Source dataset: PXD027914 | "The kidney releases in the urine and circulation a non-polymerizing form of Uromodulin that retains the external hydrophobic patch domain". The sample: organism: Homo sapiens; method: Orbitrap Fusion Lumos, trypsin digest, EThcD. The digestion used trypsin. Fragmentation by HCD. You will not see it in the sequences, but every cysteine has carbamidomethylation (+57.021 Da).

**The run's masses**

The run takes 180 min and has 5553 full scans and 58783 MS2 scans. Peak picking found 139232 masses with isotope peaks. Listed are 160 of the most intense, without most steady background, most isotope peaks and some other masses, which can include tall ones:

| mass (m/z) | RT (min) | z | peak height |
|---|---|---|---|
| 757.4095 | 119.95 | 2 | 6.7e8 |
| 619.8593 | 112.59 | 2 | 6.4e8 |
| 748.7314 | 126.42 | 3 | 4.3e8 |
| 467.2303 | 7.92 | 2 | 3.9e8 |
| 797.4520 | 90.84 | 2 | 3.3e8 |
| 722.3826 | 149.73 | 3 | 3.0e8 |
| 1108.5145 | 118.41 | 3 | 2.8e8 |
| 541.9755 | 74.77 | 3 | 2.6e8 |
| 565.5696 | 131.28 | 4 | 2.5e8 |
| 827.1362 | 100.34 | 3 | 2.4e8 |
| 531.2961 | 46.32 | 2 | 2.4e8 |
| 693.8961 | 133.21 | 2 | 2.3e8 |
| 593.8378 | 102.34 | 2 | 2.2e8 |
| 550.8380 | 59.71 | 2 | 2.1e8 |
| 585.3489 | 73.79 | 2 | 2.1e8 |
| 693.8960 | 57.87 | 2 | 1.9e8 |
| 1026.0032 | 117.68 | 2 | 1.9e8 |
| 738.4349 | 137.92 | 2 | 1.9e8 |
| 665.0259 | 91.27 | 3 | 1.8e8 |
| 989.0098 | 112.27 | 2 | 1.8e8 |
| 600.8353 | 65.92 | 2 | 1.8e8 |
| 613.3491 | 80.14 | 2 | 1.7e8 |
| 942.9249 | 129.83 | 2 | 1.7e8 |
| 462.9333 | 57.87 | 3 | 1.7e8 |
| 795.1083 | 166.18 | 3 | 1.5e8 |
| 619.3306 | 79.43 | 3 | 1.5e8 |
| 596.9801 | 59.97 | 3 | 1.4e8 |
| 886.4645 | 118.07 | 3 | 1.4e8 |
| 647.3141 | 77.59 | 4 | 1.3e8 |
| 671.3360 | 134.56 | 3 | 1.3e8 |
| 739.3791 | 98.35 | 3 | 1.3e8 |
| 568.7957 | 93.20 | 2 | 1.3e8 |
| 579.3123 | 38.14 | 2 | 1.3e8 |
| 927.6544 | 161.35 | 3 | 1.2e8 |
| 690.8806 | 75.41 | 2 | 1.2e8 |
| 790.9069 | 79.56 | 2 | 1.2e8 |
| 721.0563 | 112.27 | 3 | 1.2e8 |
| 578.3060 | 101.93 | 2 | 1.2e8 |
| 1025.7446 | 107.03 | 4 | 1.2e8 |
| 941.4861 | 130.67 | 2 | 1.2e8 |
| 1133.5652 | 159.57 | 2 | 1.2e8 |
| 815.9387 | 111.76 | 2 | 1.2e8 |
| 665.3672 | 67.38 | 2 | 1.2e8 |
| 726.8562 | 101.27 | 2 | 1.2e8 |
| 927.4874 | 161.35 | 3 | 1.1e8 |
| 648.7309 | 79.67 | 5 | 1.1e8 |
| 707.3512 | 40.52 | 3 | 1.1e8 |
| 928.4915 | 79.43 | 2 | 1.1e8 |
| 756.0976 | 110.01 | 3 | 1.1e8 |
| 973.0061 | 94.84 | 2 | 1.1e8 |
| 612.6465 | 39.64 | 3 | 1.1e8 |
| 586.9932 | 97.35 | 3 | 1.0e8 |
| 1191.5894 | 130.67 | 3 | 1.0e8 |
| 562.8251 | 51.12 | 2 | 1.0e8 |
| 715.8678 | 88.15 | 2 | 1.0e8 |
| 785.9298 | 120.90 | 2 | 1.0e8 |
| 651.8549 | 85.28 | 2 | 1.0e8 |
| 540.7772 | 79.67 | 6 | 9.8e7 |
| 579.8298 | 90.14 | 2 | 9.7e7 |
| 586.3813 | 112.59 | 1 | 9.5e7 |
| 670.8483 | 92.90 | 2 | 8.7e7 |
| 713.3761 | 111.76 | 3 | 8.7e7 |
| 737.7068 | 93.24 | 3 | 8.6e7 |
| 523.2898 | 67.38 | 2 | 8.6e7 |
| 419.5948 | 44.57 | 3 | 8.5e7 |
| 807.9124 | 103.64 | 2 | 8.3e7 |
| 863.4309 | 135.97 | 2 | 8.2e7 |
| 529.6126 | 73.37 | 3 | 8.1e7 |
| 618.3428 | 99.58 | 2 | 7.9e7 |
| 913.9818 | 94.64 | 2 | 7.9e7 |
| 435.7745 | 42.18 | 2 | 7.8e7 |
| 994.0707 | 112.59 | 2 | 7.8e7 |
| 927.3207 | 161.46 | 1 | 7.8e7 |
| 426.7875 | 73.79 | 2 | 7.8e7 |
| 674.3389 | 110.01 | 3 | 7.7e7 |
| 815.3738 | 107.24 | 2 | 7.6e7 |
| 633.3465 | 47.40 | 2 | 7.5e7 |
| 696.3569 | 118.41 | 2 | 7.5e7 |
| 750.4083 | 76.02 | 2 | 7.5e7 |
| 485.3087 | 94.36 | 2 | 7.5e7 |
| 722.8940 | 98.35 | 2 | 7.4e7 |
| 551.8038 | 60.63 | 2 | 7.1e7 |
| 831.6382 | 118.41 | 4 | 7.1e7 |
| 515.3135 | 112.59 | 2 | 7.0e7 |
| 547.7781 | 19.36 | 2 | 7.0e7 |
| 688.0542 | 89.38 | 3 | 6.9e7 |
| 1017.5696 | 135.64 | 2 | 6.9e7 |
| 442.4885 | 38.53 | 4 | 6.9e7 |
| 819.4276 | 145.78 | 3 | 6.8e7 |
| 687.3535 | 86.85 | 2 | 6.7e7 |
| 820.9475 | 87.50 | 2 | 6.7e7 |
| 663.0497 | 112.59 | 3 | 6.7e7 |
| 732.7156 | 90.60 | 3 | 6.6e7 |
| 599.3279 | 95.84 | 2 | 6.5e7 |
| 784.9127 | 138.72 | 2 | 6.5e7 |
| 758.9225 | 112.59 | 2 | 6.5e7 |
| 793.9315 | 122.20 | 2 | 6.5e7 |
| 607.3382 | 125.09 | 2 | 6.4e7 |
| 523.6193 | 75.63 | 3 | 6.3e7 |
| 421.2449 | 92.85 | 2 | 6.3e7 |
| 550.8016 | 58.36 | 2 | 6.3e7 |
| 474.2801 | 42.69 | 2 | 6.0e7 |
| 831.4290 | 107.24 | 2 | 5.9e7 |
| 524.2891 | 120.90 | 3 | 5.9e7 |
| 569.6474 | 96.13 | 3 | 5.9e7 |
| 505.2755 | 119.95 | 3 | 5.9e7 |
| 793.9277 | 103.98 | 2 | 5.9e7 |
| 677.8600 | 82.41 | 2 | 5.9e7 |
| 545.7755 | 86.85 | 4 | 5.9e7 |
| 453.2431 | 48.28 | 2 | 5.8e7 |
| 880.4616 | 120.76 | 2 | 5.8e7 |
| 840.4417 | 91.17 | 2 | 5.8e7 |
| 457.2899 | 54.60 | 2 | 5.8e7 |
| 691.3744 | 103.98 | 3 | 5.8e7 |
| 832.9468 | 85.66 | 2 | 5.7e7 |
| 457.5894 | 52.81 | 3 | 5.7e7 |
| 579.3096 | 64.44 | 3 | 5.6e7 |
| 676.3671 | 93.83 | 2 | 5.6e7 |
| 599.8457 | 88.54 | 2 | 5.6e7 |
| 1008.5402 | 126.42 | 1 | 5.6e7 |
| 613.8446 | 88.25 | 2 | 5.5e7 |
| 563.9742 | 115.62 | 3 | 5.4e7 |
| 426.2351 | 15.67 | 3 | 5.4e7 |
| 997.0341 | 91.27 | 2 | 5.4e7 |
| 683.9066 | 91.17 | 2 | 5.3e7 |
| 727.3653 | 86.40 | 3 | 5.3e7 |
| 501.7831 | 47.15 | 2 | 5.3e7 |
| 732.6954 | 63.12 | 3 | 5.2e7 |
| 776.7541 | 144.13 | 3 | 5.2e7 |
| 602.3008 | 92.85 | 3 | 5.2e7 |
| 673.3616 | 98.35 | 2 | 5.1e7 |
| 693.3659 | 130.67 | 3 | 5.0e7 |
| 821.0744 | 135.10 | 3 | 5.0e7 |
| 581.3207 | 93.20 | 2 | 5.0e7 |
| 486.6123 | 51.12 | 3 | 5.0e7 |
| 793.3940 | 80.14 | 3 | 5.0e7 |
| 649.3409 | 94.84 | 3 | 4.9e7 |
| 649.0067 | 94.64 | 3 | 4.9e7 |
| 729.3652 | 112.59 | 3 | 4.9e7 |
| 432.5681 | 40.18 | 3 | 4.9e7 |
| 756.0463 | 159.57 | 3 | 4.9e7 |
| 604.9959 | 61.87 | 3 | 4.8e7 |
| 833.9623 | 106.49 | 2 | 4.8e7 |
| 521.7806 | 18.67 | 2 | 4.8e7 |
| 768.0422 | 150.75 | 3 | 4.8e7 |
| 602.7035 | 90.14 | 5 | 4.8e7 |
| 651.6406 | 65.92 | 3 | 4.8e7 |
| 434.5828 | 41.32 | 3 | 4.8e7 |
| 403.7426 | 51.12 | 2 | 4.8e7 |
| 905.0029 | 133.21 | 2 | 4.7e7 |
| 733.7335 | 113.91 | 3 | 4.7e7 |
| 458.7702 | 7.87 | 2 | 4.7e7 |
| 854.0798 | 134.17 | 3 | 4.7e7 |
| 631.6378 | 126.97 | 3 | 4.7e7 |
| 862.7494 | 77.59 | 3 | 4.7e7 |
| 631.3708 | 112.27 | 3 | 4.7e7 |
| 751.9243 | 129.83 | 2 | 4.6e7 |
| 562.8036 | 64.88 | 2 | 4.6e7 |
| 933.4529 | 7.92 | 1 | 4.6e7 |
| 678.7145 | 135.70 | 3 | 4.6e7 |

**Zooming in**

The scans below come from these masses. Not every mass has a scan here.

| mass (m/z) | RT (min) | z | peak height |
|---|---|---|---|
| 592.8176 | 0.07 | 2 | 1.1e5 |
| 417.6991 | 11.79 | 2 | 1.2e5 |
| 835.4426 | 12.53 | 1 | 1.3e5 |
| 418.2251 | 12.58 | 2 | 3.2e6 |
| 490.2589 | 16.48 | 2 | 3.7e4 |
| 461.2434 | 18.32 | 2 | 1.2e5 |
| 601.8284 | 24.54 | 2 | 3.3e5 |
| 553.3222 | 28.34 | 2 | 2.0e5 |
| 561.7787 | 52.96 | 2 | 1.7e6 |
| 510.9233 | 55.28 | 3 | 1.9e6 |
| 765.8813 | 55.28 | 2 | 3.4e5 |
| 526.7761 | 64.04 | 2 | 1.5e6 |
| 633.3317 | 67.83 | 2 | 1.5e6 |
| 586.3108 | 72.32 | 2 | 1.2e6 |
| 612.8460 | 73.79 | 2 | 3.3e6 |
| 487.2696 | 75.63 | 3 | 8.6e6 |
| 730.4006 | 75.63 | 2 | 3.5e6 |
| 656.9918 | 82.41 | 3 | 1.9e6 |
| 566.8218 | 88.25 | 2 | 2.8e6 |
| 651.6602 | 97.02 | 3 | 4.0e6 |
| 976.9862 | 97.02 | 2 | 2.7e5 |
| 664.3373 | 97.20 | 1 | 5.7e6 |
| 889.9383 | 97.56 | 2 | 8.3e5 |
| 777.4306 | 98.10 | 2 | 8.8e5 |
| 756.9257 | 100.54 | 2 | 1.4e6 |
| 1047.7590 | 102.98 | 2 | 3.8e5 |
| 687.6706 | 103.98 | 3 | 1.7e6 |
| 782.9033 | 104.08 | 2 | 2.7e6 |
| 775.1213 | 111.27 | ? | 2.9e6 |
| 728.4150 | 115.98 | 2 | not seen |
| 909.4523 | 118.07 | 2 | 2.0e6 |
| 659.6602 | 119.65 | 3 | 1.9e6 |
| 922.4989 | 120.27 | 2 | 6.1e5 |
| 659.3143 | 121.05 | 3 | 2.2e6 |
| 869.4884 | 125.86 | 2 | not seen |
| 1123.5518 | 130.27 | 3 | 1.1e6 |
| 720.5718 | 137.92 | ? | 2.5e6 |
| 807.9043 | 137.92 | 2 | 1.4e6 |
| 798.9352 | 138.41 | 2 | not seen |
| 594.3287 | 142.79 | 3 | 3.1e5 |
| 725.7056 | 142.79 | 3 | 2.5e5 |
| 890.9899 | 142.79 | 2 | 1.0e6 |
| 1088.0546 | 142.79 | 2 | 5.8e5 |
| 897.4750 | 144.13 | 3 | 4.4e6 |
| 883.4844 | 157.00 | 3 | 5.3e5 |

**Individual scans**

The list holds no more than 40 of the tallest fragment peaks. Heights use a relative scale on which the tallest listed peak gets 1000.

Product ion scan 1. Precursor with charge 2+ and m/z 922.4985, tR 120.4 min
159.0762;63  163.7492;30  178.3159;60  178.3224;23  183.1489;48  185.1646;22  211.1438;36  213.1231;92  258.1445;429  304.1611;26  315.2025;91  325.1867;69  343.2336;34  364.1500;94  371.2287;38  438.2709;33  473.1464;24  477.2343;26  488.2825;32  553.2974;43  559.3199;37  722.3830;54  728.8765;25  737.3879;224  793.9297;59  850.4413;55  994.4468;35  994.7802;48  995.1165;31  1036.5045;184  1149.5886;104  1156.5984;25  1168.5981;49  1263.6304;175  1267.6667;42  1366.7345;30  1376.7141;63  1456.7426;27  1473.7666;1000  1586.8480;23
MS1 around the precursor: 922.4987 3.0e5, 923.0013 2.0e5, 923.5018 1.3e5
Interpretation: TFDIVVTQAGYYGIPAK at M+1
Est. probability: 0.70
Labelled peaks:
b3 364.1500
y3 315.2025
y11 1168.5981
y12 1267.6667
y13 1366.7345
b4 477.2343

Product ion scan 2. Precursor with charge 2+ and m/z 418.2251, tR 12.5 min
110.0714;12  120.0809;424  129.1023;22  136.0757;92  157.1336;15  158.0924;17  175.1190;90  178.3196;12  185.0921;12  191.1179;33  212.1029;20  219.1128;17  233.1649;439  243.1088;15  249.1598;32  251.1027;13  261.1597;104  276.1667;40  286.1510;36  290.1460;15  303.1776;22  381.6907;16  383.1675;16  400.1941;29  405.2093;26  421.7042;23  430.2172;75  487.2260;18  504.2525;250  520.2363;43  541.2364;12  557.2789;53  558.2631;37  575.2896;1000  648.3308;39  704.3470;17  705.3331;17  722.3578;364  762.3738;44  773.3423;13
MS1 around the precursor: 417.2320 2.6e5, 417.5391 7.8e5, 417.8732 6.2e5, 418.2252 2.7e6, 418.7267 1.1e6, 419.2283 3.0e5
Interpretation: LFASNQR
Est. probability: 0.85
Labelled peaks:
y5 575.2896
a2 233.1649
imm. F 120.0809
y6 722.3578
y4 504.2525
b2 261.1597
y1 175.1190
y5-H2O 557.2789
y5-NH3 558.2631
y2-NH3 286.1510
internal FA-CO 191.1179
y3-NH3 400.1941
y2 303.1776
y4-NH3 487.2260
internal FA 219.1128
y1-NH3 158.0924
y6-H2O 704.3470
y6-NH3 705.3331
internal NQ 243.1088
Looks chimeric with: LYDPNKDETR, charge 3, m/z 417.54; its peaks: y2 276.1667, y3 405.2093, y4 520.2363, y5 648.3308, y6 762.3738

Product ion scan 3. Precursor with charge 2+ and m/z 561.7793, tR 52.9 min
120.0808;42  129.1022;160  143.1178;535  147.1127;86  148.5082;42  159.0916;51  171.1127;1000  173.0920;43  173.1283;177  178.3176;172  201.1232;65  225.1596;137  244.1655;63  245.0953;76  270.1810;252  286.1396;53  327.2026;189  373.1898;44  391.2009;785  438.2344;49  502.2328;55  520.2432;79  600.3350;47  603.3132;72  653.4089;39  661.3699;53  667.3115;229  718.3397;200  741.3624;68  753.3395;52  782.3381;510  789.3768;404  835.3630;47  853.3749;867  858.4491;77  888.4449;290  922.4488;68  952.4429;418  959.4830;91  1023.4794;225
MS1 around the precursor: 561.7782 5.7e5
Interpretation: VAVADFEPM[+15.9949]K
Est. probability: 0.99
Labelled peaks:
b2 171.1127
y7 853.3749
y3 391.2009
a2 143.1178
y6 782.3381
y8 952.4429
y7-CH4SO 789.3768
y8-CH4SO 888.4449
b3 270.1810
y5 667.3115
y9 1023.4794
y6-CH4SO 718.3397
y3-CH4SO 327.2026
y1-H2O 129.1022
y9-CH4SO 959.4830
y1 147.1127
y4 520.2432
internal PM[+15.9949] 245.0953
b6 603.3132
y4-H2O 502.2328
internal VAD 286.1396
b5-H2O 438.2344
y7-H2O 835.3630
y3-H2O 373.1898
imm. F 120.0808

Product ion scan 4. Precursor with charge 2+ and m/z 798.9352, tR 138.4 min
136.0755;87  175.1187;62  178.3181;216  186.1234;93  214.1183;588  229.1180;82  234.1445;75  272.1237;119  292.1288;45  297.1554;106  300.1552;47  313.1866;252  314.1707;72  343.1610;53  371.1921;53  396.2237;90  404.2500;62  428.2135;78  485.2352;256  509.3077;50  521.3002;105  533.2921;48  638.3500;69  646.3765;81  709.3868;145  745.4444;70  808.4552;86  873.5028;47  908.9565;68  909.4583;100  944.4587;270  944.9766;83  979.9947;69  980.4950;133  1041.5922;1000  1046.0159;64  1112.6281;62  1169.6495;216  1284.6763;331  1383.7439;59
Interpretation: [+43.0058]-AVVDGAPAQVLEAVSK
Est. probability: 0.85
Labelled peaks:
y10 1041.5922
b2 214.1183
y13 1284.6763
b5 485.2352
b3 313.1866
y12 1169.6495
internal VDG 272.1237
internal PAQ 297.1554
y10^2+ 521.3002
a2 186.1234
internal PAQV 396.2237
y6 646.3765
b4 428.2135
y2 234.1445
internal VVD 314.1707
y7 745.4444
internal PAQVLE 638.3500
y11 1112.6281
y4 404.2500
y14 1383.7439
internal VDGA 343.1610
internal VVDG 371.1921
internal PAQVL 509.3077
y5 533.2921
y8 873.5028
internal EAV 300.1552

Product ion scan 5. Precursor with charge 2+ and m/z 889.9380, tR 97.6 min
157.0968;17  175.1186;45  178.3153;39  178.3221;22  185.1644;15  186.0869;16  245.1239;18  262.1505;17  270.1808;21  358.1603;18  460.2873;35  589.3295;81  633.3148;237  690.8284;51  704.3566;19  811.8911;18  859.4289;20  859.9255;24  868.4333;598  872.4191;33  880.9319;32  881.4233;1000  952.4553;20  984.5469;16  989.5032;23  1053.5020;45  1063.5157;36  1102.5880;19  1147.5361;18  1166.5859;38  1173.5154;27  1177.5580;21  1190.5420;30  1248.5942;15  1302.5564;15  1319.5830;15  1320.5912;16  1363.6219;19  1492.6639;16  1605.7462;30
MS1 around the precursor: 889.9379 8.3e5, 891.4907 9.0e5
Interpretation: [+43.0058]-ILEDANGYRDEVVSR
Est. probability: 0.60
Also possible: [+43.0058]-IIEDANGYRDEVVSR - 0.30
I/L variants: identical fragment masses.
Labelled peaks for the first candidate:
precursor-NH3^2+ 881.4233
y11^2+ 633.3148
y5 589.3295
y12^2+ 690.8284
y1 175.1186
y9-NH3 1063.5157
y4 460.2873
precursor-H2O^2+ 880.9319
b10 1190.5420
y14-NH3 1605.7462
b10-NH3 1173.5154
b2 270.1808
y10-NH3 1177.5580
y12-NH3 1363.6219
y6 704.3566
y2-NH3 245.1239
y14^2+ 811.8911
internal LED 358.1603
b1 157.0968
y2 262.1505
y13-NH3 1492.6639
b11 M+1 1320.5912
internal AN 186.0869
b11-NH3 1302.5564
y11-NH3 1248.5942
b11 1319.5830

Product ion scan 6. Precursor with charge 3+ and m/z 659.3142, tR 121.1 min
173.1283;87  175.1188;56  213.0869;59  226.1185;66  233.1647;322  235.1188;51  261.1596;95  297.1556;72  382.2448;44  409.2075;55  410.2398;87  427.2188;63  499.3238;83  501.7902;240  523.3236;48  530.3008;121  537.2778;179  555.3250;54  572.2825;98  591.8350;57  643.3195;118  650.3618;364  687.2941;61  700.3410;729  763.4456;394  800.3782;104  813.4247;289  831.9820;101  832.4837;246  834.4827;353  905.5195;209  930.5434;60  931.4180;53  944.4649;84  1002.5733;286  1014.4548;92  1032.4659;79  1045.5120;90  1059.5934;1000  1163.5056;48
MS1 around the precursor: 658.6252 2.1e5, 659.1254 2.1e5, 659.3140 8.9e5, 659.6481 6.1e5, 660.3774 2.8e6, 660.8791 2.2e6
Interpretation: ADKQDEIMTMLGASYFR
Est. probability: 0.99
Labelled peaks:
y6 700.3410
y7 813.4247
y5 643.3195
b7 800.3782
y4 572.2825
b9-H2O 1014.4548
y9 1045.5120
y8 944.4649
b9 1032.4659
b3-H2O 297.1556
b6 687.2941
y1 175.1188
b8 931.4180
b10 1163.5056

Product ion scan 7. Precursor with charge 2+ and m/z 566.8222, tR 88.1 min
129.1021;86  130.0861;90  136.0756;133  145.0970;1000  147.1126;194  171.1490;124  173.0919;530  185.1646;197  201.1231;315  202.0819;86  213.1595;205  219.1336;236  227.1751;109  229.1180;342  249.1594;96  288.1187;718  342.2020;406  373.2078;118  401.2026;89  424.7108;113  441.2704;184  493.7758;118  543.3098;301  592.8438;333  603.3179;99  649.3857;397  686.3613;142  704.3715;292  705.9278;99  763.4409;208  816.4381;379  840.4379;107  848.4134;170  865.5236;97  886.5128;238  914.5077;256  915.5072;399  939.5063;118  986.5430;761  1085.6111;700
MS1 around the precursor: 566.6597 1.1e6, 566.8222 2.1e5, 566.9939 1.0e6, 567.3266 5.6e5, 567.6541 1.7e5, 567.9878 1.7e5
Interpretation: VRFEATPISL
Est. probability: 0.70
Labelled peaks:
y2-H2O 201.1231
b6 704.3715
b8 914.5077
a8 886.5128
y2 219.1336
b6-H2O 686.3613
b5 603.3179

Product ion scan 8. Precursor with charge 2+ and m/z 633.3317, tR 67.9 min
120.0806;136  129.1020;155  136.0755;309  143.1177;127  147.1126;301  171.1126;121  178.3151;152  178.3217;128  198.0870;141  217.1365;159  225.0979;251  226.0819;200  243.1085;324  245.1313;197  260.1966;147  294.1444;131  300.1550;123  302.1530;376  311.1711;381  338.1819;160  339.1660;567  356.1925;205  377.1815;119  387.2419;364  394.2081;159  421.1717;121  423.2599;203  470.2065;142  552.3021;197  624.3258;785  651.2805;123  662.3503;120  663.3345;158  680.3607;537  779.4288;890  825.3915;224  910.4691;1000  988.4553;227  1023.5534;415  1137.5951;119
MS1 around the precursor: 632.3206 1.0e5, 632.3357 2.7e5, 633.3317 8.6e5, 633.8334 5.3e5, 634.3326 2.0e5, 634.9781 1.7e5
Interpretation: QNIMVQEYIK
Est. probability: 0.99
Labelled peaks:
y7 910.4691
y6 779.4288
precursor-H2O^2+ 624.3258
b3-NH3 339.1660
y5 680.3607
y8 1023.5534
b2 243.1085
imm. Y 136.0755
y1 147.1126
b2-H2O 225.0979
b8-H2O 988.4553
b7-H2O 825.3915
b3 356.1925
y3 423.2599
b2-NH3 226.0819
y4 552.3021
internal IM 245.1313
b3-H2O 338.1819
internal IM-CO 217.1365
y5-NH3 663.3345
y1-H2O 129.1020
y2 260.1966
b4-NH3 470.2065
internal QEY 421.1717
y5-H2O 662.3503
y9 1137.5951

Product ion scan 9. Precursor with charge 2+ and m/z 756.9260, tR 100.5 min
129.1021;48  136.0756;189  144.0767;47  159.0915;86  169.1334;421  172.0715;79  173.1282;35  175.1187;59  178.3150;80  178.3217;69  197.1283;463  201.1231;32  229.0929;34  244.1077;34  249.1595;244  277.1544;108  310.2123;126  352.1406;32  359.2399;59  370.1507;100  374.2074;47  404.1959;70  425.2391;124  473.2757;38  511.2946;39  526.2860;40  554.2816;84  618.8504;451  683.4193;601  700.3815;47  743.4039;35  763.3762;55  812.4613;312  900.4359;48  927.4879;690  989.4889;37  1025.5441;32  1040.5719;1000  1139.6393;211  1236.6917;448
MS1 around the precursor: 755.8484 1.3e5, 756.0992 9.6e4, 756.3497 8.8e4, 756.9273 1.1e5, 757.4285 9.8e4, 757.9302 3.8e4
Interpretation: LYPVIDEPQVALR
Est. probability: 0.99
Labelled peaks:
y9 1040.5719
b8 927.4879
y6 683.4193
internal PV 197.1283
y11^2+ 618.8504
y11 1236.6917
internal PV-CO 169.1334
y7 812.4613
a2 249.1595
y10 1139.6393
imm. Y 136.0756
internal PVI 310.2123
internal PVID 425.2391
b2 277.1544
internal PVIDE 554.2816
y1 175.1187
y3 359.2399
y12^2+ 700.3815
b3 374.2074
b4 473.2757

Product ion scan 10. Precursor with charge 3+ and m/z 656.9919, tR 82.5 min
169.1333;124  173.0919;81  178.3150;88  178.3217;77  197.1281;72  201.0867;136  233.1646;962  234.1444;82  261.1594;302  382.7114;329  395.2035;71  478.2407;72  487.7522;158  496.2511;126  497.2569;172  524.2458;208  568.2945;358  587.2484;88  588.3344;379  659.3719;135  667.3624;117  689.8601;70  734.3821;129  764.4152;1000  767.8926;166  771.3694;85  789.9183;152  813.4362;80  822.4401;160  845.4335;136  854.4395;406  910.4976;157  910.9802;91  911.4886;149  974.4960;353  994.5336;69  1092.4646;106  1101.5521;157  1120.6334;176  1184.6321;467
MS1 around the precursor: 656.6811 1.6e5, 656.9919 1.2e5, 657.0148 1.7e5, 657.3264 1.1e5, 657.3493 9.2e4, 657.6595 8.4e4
Interpretation: AEFSPM[+15.9949]GLGDAIPVAGAHGR
Est. probability: 0.90
Labelled peaks:
y8 764.4152
y6 568.2945
y8^2+ 382.7114
y5 497.2569
y16^2+ 767.8926
b2 201.0867
y7 667.3624
b11 1092.4646
internal PM[+15.9949]GLGD 587.2484
a2 173.0919

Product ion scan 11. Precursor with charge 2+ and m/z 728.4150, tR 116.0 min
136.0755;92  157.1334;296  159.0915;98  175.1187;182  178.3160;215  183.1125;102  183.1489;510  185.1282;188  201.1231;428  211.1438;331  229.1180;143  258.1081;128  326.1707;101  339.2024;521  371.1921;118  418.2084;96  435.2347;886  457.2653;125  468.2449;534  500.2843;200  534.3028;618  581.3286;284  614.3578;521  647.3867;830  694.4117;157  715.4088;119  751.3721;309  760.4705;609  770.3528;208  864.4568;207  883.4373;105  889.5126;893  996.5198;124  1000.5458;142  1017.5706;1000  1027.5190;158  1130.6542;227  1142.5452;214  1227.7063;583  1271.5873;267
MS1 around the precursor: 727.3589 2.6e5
Interpretation: EVPLQEIIVPYR
Est. probability: 0.99
Labelled peaks:
y8 1017.5706
y7 889.5126
y3 435.2347
y5 647.3867
y4 534.3028
y6 760.4705
y10 1227.7063
internal PLQE 468.2449
y10^2+ 614.3578
internal PLQ 339.2024
internal PL-CO 183.1489
a2 201.1231
internal PL 211.1438
internal PLQEI 581.3286
y9 1130.6542
y8-H2O^2+ 500.2843
y1 175.1187
internal PLQEII 694.4117
b2 229.1180
y8-NH3 1000.5458
internal QE 258.1081
internal LQE 371.1921
b3 326.1707
y3-NH3 418.2084
imm. Y 136.0755

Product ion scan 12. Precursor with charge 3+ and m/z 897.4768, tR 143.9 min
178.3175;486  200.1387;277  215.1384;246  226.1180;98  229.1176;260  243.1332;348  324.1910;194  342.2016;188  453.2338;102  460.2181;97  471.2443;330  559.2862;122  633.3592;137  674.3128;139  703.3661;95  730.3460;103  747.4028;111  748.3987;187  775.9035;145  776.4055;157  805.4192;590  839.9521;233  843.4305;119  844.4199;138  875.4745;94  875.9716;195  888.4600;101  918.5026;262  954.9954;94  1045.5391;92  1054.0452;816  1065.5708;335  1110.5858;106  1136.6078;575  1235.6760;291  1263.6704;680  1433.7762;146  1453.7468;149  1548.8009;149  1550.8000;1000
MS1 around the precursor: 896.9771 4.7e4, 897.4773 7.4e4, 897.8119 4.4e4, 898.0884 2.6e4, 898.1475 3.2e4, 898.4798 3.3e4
Interpretation: ELVEIPTFNVDGLPQYKNPEFLK
Est. probability: 0.80
Also possible: ELVEIPTFNVDGLPQYKNPEFIK - 0.10
I/L variants: identical fragment masses.
Labelled peaks for the first candidate:
y18^2+ 1054.0452
y10 1263.6704
b2 243.1332
b4 471.2443
a2 215.1384
b3-H2O 324.1910
b3 342.2016
y13 1548.8009
y12 1433.7762
internal PTFNVD 674.3128
y5 633.3592
internal PTFNV 559.2862
y6 747.4028
y19^2+ 1110.5858
b4-H2O 453.2338
internal PTFN 460.2181
y16^2+ 954.9954
y18-NH3^2+ 1045.5391

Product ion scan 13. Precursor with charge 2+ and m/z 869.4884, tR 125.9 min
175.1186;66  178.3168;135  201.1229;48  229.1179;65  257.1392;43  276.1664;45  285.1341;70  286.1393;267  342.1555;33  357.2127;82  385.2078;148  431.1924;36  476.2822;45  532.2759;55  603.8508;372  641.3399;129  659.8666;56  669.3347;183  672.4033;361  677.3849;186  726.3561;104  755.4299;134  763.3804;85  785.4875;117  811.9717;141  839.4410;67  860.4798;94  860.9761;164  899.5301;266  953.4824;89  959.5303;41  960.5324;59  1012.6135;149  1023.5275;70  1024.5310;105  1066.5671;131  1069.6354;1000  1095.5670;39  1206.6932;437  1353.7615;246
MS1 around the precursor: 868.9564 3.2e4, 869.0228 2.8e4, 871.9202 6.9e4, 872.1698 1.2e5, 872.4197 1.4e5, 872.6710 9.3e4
Interpretation: DLGVFHGLNLPVTVTR
Est. probability: 0.99
Labelled peaks:
y10 1069.6354
y11 1206.6932
y11^2+ 603.8508
y6 672.4033
b3 286.1393
y8 899.5301
y12 1353.7615
y12^2+ 677.3849
b6 669.3347
precursor-NH3^2+ 860.9761
y9 1012.6135
b4 385.2078
y15^2+ 811.9717
y14^2+ 755.4299
b10 1066.5671
a6 641.3399
y7 785.4875
b7 726.3561
precursor-H2O^2+ 860.4798
b9 953.4824
a4 357.2127
internal FH 285.1341
b8 839.4410
y1 175.1186
b2 229.1179
b5 532.2759
a2 201.1229
y4 476.2822
y2 276.1664
internal FH-CO 257.1392
internal FHG 342.1555

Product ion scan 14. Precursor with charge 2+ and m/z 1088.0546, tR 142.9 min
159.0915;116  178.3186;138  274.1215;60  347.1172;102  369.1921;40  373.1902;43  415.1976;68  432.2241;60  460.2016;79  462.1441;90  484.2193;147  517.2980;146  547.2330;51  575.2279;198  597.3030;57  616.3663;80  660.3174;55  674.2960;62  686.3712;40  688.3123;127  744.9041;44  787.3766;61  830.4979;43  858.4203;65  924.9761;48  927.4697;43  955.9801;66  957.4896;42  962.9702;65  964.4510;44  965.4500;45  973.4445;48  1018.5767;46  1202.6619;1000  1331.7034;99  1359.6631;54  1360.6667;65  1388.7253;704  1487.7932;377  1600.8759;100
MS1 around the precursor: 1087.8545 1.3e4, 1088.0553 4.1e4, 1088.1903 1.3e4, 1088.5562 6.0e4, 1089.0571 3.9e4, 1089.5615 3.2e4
Interpretation: LDWCIVGEPSSTTLVGDVVK
Est. probability: 0.99
Labelled peaks:
y12 1202.6619
y14 1388.7253
y15 1487.7932
b4 575.2279
y5 517.2980
b5 688.3123
imm. W 159.0915
internal WC 347.1172
y16 1600.8759
y13 1331.7034
internal DWC 462.1441
y6 616.3663
internal WCI 460.2016
b3 415.1976
b6 787.3766
internal CI 274.1215
a5 660.3174
a4 547.2330
b8 973.4445
y10 1018.5767
y8 830.4979
internal CIV 373.1902

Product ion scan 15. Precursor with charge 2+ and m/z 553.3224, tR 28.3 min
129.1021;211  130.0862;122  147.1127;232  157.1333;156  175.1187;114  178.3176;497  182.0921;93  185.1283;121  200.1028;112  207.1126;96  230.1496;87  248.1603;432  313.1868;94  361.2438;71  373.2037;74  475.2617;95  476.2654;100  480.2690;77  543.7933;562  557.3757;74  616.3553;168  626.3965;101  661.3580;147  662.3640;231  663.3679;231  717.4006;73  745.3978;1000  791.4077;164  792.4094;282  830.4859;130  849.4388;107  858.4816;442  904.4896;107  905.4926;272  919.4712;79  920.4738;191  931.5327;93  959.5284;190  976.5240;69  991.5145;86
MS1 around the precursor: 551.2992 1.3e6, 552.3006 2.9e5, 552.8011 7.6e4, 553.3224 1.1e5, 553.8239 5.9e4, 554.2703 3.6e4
Interpretation: RVVFNEITK
Est. probability: 0.99
Labelled peaks:
b6 745.3978
b7 858.4816
y2 248.1603
y1 147.1127
y1-H2O 129.1021
b8 959.5284
b5 616.3553
a7 830.4859
y1-NH3 130.0862
a8 931.5327
y2-H2O 230.1496
b8^2+ 480.2690
b6^2+ 373.2037
a6 717.4006
y3 361.2438

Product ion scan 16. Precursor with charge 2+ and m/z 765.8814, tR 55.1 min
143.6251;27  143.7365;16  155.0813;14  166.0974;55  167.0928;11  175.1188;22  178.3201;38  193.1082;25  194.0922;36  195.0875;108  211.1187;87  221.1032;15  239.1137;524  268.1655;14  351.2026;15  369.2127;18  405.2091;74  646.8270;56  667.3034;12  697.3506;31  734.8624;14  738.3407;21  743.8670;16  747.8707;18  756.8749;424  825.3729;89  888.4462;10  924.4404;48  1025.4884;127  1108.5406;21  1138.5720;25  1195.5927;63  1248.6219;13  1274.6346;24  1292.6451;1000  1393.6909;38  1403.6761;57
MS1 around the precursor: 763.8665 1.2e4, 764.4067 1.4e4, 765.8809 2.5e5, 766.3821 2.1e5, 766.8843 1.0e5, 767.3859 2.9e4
Interpretation: HTPGITVSAFDTER
Est. probability: 0.99
Labelled peaks:
y12 1292.6451
b2 239.1137
precursor-H2O^2+ 756.8749
y9 1025.4884
y7 825.3729
a2 211.1187
y3 405.2091
y11 1195.5927
y12^2+ 646.8270
y8 924.4404
y13 1393.6909
y13^2+ 697.3506
y10 1138.5720
y12-H2O 1274.6346
y1 175.1188
b11-H2O 1108.5406
y6 738.3407
internal TPGI 369.2127
b2-H2O 221.1032
internal PGI 268.1655
internal PG 155.0813
y5 667.3034

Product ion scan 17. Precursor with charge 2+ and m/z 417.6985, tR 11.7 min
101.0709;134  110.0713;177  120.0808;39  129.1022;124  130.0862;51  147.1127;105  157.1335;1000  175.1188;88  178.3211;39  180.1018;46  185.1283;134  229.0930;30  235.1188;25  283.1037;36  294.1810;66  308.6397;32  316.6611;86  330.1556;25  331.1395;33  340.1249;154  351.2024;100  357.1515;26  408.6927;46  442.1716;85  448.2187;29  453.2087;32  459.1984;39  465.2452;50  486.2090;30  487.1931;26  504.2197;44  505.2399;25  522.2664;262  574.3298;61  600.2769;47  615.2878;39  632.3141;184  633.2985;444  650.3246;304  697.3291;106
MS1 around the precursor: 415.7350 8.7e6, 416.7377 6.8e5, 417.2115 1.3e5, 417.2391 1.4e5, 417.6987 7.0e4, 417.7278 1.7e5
Interpretation: no peptide assigned

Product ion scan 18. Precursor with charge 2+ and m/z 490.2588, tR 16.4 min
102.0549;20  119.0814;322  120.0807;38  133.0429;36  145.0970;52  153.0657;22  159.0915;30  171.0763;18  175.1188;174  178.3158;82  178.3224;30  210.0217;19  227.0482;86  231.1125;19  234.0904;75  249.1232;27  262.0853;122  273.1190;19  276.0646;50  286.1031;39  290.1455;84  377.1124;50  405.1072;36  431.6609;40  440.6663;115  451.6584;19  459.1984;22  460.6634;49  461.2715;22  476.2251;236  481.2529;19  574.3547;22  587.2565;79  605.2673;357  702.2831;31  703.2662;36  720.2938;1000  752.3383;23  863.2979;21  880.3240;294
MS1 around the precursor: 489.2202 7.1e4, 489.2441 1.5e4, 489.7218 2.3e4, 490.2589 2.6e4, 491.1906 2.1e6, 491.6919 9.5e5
Interpretation: EFELAKDK
Est. probability: 0.55
Labelled peaks:
imm. F 120.0807
a2 249.1232
y5 574.3547
y4 461.2715
a1 102.0549
precursor-H2O^2+ 481.2529

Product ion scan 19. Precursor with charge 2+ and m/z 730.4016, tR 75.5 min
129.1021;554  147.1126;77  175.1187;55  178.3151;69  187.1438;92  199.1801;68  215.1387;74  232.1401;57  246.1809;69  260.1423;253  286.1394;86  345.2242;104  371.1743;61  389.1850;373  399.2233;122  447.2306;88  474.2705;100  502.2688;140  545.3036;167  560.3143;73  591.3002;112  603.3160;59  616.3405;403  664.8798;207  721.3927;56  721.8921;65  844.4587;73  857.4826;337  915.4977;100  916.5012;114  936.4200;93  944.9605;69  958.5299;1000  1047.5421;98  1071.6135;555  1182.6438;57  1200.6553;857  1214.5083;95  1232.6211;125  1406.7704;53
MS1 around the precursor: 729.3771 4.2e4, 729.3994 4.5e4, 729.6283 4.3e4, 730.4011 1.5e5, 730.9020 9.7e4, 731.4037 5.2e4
Interpretation: MKEITQLAAELGR
Est. probability: 0.99
Labelled peaks:
y9 958.5299
y11 1200.6553
y10 1071.6135
y6 616.3405
b3 389.1850
y8 857.4826
b2 260.1423
y12^2+ 664.8798
y5 545.3036
b4 502.2688
b8 M+1 916.5012
y3 345.2242
y4 474.2705
b8 915.4977
internal IT-CO 187.1438
internal IT 215.1387
b7 844.4587
precursor-NH3^2+ 721.8921
b3-H2O 371.1743
b5 603.3160
y11-H2O 1182.6438
y2 232.1401
precursor-H2O^2+ 721.3927
y1 175.1187

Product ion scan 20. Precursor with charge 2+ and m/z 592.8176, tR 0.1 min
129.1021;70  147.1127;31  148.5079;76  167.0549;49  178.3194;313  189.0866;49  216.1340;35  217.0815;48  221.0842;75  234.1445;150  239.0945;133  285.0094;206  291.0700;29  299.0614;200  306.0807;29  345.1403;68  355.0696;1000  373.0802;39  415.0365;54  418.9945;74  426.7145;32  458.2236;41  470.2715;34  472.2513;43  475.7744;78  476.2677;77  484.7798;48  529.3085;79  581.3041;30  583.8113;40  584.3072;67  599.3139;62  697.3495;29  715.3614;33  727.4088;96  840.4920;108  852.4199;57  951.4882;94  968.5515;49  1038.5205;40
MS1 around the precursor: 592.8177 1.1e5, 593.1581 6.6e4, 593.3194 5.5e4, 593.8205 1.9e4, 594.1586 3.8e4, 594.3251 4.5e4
Interpretation: SEQLKEHVSK
Est. probability: 0.99
Labelled peaks:
y2 234.1445
y7 840.4920
y6 727.4088
b8 951.4882
y8-H2O^2+ 475.7744
y8-NH3^2+ 476.2677
y1-H2O 129.1021
b3 345.1403
precursor-NH3^2+ 584.3072
y5 599.3139
b7 852.4199
a2 189.0866
y8 968.5515
y8^2+ 484.7798
b2 217.0815
b4 458.2236
precursor-H2O^2+ 583.8113
b9 1038.5205
y2-H2O 216.1340
y4 470.2715
b6 715.3614
b7^2+ 426.7145
y1 147.1127
y5-H2O 581.3041
b6-H2O 697.3495

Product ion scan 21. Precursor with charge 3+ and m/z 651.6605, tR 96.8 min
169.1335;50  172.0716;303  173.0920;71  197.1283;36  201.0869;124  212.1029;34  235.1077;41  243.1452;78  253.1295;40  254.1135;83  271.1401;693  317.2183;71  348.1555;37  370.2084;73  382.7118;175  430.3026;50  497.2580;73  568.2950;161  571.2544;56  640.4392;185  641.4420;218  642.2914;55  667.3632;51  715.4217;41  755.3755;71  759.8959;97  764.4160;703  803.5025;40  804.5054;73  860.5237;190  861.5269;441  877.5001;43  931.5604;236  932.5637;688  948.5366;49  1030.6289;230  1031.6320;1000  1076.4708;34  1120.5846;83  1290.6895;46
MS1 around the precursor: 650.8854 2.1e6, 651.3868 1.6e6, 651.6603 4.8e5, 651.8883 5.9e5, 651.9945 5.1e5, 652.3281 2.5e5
Relative to scan 10, the neutral mass is about 15.99 Da lighter. Shared peaks include scan 10's b2, y5, y6, y7, y8 and y8^2+. Shifted by that mass, divided by the ion's charge: that scan's b11 to 1076.4708, y16^2+ to 759.8959.
Interpretation: AEFSPMGLGDAIPVAGAHGR
Est. probability: 0.99
Labelled peaks:
y8 764.4160
y8^2+ 382.7118
y6 568.2950
b2 201.0869
y16^2+ 759.8959
y12 1120.5846
y5 497.2580
a2 173.0920
internal PMGLGD 571.2544
y7 667.3632
y10 948.5366
y14 1290.6895
y9 877.5001
b3 348.1555
b11 1076.4708
Looks chimeric with: NGVVAGYPLIGLK, charge 2, m/z 650.89; its peaks: b2 172.0716, b3 271.1401, y3 317.2183, b4 370.2084, y4 430.3026, y6 640.4392, y7 803.5025, y8 860.5237, y9 931.5604, y10 1030.6289

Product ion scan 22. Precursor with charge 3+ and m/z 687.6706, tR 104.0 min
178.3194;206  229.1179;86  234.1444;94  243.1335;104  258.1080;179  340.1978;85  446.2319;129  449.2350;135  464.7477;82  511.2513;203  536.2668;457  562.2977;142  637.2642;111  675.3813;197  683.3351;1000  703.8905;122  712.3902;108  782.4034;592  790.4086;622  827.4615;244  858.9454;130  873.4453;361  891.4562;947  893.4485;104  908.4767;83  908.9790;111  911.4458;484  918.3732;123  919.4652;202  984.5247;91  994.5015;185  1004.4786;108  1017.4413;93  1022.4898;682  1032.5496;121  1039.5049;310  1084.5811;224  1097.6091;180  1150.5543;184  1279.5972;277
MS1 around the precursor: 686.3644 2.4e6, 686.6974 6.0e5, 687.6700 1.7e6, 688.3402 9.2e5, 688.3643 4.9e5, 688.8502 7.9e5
Interpretation: ERLYLDTMQEVFSNTSK
Est. probability: 0.99
Labelled peaks:
y6 683.3351
b7 891.4562
b8 1022.4898
b6 790.4086
y7 782.4034
y8 911.4458
y5 536.2668
b7-H2O 873.4453
y9 1039.5049
b10 1279.5972
y9-H2O^2+ 511.2513
b5 675.3813
a8 994.5015
b9 1150.5543
internal QE 258.1080
b4 562.2977
y4 449.2350
b7^2+ 446.2319
b8-H2O 1004.4786
y2 234.1444
internal LD 229.1179

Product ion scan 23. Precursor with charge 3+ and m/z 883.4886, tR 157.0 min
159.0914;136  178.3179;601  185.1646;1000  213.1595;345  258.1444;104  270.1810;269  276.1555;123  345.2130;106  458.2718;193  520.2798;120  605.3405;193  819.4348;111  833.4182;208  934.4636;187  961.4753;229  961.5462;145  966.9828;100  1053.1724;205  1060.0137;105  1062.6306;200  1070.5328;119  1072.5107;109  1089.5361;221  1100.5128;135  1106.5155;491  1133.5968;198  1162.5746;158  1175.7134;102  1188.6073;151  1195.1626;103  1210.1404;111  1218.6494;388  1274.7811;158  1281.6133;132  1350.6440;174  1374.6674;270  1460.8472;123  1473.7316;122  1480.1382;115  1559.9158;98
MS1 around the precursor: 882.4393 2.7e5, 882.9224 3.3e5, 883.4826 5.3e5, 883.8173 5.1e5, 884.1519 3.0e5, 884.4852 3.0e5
Interpretation: VIGLSLTGLHALVGEVQQNAQMIEK
Est. probability: 0.99
Labelled peaks:
a2 185.1646
y23^2+ 1218.6494
b2 213.1595
y12 1374.6674
b3 270.1810
y8 961.4753
y9 1089.5361
y7 833.4182
b11 1062.6306
y21^2+ 1133.5968
b13 1274.7811
y10 1188.6073
y2 276.1555
b15 1460.8472
y13 1473.7316
y4 520.2798
y23-NH3^2+ 1210.1404
y9-NH3 1072.5107
y2-H2O 258.1444
b12 1175.7134
b16 1559.9158
Looks chimeric with: GWLEPMKDLPASYDLDDVFPSVR, charge 3, m/z 884.10; its peaks: y4 458.2718, y5 605.3405, y7 819.4348, y8 934.4636, b9 1070.5328, y10 1162.5746

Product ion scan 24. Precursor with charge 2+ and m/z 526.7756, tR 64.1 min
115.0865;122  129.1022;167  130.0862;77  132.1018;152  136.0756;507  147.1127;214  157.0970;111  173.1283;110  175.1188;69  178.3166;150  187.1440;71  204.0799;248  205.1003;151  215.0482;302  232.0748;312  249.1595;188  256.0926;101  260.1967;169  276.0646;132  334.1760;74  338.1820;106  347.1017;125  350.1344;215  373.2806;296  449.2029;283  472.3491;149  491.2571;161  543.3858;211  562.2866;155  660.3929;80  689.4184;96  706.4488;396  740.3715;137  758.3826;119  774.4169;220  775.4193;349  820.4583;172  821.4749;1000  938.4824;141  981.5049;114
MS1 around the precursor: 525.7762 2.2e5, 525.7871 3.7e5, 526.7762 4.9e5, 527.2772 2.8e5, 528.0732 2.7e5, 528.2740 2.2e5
Interpretation: ACDYAVLLK
Est. probability: 0.99
Labelled peaks:
y7 821.4749
imm. Y 136.0756
y6 706.4488
b2 232.0748
y3 373.2806
internal DYAV 449.2029
a2 204.0799
internal DYA 350.1344
y1 147.1127
y5 543.3858
y2 260.1967
y1-H2O 129.1022
y8^2+ 491.2571
y4 472.3491
internal CD 276.0646
b3 347.1017
y8 981.5049
y6-NH3 689.4184
y1-NH3 130.0862
internal YAV 334.1760

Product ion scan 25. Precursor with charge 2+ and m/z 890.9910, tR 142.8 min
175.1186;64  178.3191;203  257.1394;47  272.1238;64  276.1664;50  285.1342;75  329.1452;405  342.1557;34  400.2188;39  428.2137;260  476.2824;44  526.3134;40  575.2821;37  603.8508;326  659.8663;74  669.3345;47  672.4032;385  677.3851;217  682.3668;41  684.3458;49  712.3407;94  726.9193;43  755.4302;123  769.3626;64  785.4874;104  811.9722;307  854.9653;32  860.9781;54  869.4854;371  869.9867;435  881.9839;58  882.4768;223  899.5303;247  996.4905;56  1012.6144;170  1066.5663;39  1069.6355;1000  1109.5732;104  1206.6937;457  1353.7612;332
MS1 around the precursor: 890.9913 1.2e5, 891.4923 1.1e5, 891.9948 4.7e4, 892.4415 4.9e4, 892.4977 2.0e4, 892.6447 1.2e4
Compared with scan 13, this peptide measures about 43.01 Da heavier. The peaks in common include scan 13's y9, y10, y11, y11^2+, y12, y12^2+, y14^2+ and y15^2+. Moved by the same mass: scan 13's b2 to 272.1238, b3 to 329.1452, b4 to 428.2137, b5 to 575.2821, b6 to 712.3407.
Interpretation: [+43.0058]-DLGVFHGLNLPVTVTR
Est. probability: 0.85
Labelled peaks:
y10 1069.6355
y11 1206.6937
b3 329.1452
y6 672.4032
y12 1353.7612
y11^2+ 603.8508
y15^2+ 811.9722
b4 428.2137
y8 899.5303
precursor-NH3^2+ 882.4768
y12^2+ 677.3851
y9 1012.6144
y14^2+ 755.4302
y7 785.4874
b10 1109.5732
b6 712.3407
internal FH 285.1342
y1 175.1186
b2 272.1238
b7 769.3626
precursor-H2O^2+ 881.9839
b9 996.4905
y2 276.1664
a6 684.3458
internal FH-CO 257.1394
y4 476.2824
y13^2+ 726.9193
y10-H2O^2+ 526.3134
a4 400.2188
b5 575.2821
internal FHG 342.1557

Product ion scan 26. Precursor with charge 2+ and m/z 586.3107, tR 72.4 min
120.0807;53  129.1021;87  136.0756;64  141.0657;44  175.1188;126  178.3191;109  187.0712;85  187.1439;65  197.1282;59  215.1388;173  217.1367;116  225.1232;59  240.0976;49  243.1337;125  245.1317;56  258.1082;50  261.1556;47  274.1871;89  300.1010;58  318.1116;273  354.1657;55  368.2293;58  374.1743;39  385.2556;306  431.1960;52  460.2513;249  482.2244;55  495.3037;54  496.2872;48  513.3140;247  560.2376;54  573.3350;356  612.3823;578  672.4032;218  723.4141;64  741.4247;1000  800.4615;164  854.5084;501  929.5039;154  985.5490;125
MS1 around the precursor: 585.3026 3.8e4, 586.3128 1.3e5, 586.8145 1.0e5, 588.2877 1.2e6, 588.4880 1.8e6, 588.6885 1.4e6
Interpretation: ADMLEVQPLR
Est. probability: 0.99
Labelled peaks:
y6 741.4247
y5 612.3823
y7 854.5084
y3 385.2556
b3 318.1116
y4 513.3140
y1 175.1188
y8 985.5490
internal ML-CO 217.1367
b2 187.0712
y6-H2O 723.4141
y3-NH3 368.2293
b3-H2O 300.1010
internal ML 245.1317
b5 560.2376
y4-H2O 495.3037
b4 431.1960
y4-NH3 496.2872
internal MLE 374.1743
Looks chimeric with: ELEQVLGEVR, charge 2, m/z 586.32; its peaks: b2 243.1337, y2 274.1871, y4 460.2513, y5 573.3350, y6 672.4032, y7 800.4615, y8 929.5039

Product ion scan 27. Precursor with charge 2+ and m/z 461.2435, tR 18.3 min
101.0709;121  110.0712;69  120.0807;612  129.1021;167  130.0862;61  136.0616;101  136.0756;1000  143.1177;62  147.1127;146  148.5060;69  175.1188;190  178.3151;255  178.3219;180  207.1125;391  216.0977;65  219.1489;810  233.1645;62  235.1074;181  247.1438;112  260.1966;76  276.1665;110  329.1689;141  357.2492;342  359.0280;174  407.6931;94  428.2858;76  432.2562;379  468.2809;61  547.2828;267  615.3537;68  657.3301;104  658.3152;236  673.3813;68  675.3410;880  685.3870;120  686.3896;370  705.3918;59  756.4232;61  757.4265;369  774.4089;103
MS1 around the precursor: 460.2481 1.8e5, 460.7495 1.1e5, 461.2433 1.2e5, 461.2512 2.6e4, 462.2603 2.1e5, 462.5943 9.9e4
Interpretation: FVQDGVTR
Est. probability: 0.95
Labelled peaks:
y6 675.3410
a2 219.1489
imm. F 120.0807
y4 432.2562
y5 547.2828
y6-NH3 658.3152
y1 175.1188
y6-H2O^2+ 329.1689
imm. Q 101.0709
b2 247.1438
y2 276.1665
y6-H2O 657.3301
y7 774.4089

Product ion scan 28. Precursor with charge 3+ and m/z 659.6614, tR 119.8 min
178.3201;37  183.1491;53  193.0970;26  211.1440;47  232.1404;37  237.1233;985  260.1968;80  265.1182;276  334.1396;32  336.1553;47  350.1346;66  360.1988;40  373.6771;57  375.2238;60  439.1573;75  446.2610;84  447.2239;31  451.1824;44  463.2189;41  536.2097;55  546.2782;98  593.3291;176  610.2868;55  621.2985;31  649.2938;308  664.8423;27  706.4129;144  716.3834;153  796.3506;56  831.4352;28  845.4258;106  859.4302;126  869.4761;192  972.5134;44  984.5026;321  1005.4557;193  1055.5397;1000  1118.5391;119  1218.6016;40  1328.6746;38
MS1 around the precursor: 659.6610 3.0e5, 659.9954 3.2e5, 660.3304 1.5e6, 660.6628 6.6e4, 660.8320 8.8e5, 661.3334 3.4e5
Interpretation: HADDPLPILCEGLWQGR
Est. probability: 0.99
Labelled peaks:
b6 649.2938
y8 1005.4557
y6 716.3834
b8 859.4302
y9 1118.5391
y7 845.4258
y4 546.2782
b4 439.1573
b7^2+ 373.6771
b5 536.2097
b9 972.5134
y3 360.1988
y11 1328.6746
y2 232.1404
a6 621.2985
a8 831.4352
y11^2+ 664.8423
Looks chimeric with: TYADYLFADLK, charge 2, m/z 660.33; its peaks: y2 260.1968, b2 265.1182, b3 336.1553, y3 375.2238, y4 446.2610, b4 451.1824, y5 593.3291, y6 706.4129, y7 869.4761, y8 984.5026, y9 1055.5397, y10 1218.6016

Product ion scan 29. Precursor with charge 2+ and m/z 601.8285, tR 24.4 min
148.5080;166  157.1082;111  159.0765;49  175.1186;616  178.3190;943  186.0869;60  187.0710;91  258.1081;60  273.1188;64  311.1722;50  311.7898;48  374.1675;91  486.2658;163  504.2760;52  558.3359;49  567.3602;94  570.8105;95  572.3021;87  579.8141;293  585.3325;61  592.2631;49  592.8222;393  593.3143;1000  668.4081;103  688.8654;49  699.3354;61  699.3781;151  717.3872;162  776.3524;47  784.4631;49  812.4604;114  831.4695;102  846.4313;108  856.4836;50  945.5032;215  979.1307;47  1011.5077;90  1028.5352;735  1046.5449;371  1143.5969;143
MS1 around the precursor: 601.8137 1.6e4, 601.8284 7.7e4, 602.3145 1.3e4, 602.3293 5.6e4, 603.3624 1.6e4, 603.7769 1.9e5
Interpretation: RTVEVNLTDR
Est. probability: 0.99
Labelled peaks:
precursor-NH3^2+ 593.3143
b9 1028.5352
y1 175.1186
precursor-H2O^2+ 592.8222
y9 1046.5449
y8 945.5032
b4 486.2658
y6 717.3872
b6 699.3781
b7 812.4604
y1-H2O 157.1082
y7 846.4313
y3-NH3 374.1675
b9-NH3 1011.5077
y2-NH3 273.1188
b5 585.3325
y4 504.2760
a7 784.4631

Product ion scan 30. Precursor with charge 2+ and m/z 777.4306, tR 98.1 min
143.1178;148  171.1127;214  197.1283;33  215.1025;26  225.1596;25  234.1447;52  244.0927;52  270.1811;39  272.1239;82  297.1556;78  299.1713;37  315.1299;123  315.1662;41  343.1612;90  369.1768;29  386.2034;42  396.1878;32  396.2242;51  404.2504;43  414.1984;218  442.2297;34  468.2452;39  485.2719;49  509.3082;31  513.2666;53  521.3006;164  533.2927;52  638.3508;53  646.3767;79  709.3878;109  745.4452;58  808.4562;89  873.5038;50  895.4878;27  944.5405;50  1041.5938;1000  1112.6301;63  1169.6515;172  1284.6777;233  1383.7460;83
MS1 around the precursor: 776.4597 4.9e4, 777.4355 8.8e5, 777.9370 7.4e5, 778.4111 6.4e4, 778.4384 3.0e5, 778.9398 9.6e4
Against scan 4, the neutral mass is about 43.01 Da lighter. Shared peaks include scan 4's y7, y8, y10, y10^2+, y11, y12, y13 and y14. Moved by the same mass: scan 4's b2 to 171.1127, b3 to 270.1811, b5 to 442.2297.
Interpretation: AVVDGAPAQVLEAVSK
Est. probability: 0.99
Labelled peaks:
y10 1041.5938
y13 1284.6777
b2 171.1127
y12 1169.6515
y10^2+ 521.3006
a2 143.1178
internal VDGA 343.1612
y14 1383.7460
internal VDG 272.1239
y6 646.3767
internal PAQ 297.1556
y11 1112.6301
y7 745.4452
b6 513.2666
internal PAQVLE 638.3508
internal DGA 244.0927
y5 533.2927
y2 234.1447
internal PAQV 396.2242
y8 873.5038
y9 944.5405
a6 485.2719
y4 404.2504
b3 270.1811
internal AQV 299.1713
b5 442.2297
internal PAQVL 509.3082
internal VD 215.1025

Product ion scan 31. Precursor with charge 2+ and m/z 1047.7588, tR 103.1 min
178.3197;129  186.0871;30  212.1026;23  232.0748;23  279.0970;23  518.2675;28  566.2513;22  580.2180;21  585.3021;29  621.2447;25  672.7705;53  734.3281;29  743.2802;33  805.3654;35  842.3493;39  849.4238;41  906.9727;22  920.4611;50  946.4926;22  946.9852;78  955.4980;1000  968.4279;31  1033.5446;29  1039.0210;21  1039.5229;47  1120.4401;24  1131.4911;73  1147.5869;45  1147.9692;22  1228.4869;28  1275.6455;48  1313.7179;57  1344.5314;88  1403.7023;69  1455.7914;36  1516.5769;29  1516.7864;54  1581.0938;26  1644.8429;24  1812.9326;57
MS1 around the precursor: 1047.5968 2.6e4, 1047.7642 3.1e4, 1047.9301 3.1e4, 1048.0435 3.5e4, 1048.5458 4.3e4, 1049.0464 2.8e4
Interpretation: no peptide assigned

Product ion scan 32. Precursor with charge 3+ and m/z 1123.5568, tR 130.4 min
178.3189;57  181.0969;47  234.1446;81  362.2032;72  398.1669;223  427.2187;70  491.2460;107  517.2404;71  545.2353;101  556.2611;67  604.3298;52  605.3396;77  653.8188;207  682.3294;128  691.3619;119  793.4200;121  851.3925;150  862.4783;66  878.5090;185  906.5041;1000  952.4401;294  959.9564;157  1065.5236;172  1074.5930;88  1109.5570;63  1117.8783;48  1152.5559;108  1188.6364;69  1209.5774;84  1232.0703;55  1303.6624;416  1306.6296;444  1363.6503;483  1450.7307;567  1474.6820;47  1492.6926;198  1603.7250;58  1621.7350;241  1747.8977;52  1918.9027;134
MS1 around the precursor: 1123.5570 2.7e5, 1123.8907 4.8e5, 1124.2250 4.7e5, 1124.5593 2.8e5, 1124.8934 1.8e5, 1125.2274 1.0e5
Interpretation: SRFTLSTLPANDFPTVEEGPGSLTCSLEQSK
Est. probability: 0.90
Labelled peaks:
b8 906.5041
b13 1450.7307
y13 1363.6503
y12 1306.6296
b12 1303.6624
y8 952.4401
y15 1621.7350
internal PAND 398.1669
y12^2+ 653.8188
y14 1492.6926
a8 878.5090
y9 1065.5236
y18^2+ 959.9564
y7 851.3925
y18 1918.9027
y13^2+ 682.3294
b7 793.4200
y6 691.3619
y10 1152.5559
y4 491.2460
internal PANDF 545.2353
b10 1074.5930
y11 1209.5774
y2 234.1446
b5 605.3396
y3 362.2032
internal PTVE 427.2187
b11 1188.6364
internal PTVEE 556.2611
y15-H2O 1603.7250
y23^2+ 1232.0703
y5 604.3298
b16 1747.8977
precursor-NH3^3+ 1117.8783
y14-H2O 1474.6820

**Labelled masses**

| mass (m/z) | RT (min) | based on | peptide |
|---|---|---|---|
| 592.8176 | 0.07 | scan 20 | SEQLKEHVSK |
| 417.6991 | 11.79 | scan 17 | unlabelled |
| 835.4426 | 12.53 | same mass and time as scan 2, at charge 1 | LFASNQR |
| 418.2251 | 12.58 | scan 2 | LFASNQR |
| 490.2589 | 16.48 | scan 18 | EFELAKDK (uncertain) |
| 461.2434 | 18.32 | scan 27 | FVQDGVTR |
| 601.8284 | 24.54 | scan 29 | RTVEVNLTDR |
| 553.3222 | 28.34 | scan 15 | RVVFNEITK |
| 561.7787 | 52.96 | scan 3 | VAVADFEPM[+15.9949]K |
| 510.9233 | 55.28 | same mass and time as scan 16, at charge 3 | HTPGITVSAFDTER |
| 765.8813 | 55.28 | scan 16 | HTPGITVSAFDTER |
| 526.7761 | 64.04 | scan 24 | ACDYAVLLK |
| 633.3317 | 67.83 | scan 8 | QNIMVQEYIK |
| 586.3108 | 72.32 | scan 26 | ADMLEVQPLR |
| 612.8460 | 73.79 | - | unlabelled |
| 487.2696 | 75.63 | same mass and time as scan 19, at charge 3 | MKEITQLAAELGR |
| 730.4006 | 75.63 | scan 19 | MKEITQLAAELGR |
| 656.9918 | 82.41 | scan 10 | AEFSPM[+15.9949]GLGDAIPVAGAHGR |
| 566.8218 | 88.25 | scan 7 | VRFEATPISL (uncertain) |
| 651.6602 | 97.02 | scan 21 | AEFSPMGLGDAIPVAGAHGR |
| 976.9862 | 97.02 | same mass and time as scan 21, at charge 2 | AEFSPMGLGDAIPVAGAHGR |
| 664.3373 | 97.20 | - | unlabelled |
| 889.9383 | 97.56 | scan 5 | [+43.0058]-ILEDANGYRDEVVSR (I or L uncertain) |
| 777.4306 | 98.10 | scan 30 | AVVDGAPAQVLEAVSK |
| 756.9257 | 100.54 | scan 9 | LYPVIDEPQVALR |
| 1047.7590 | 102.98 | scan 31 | unlabelled |
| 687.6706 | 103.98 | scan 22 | ERLYLDTMQEVFSNTSK |
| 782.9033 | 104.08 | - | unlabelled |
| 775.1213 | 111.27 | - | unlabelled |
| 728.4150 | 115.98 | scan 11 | EVPLQEIIVPYR |
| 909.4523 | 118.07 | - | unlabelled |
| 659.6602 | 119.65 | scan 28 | HADDPLPILCEGLWQGR |
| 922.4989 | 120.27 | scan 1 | TFDIVVTQAGYYGIPAK at M+1 (uncertain) |
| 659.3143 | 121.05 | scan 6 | ADKQDEIMTMLGASYFR |
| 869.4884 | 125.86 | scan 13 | DLGVFHGLNLPVTVTR |
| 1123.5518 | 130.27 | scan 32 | SRFTLSTLPANDFPTVEEGPGSLTCSLEQSK |
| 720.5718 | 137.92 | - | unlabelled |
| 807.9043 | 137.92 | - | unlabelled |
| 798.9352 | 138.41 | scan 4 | [+43.0058]-AVVDGAPAQVLEAVSK |
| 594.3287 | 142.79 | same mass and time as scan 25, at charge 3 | [+43.0058]-DLGVFHGLNLPVTVTR |
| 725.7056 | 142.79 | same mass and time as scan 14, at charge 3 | LDWCIVGEPSSTTLVGDVVK |
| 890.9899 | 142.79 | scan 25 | [+43.0058]-DLGVFHGLNLPVTVTR |
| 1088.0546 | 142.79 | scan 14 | LDWCIVGEPSSTTLVGDVVK |
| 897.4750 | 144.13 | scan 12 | ELVEIPTFNVDGLPQYKNPEFLK (I or L uncertain) |
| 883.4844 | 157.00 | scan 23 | VIGLSLTGLHALVGEVQQNAQMIEK |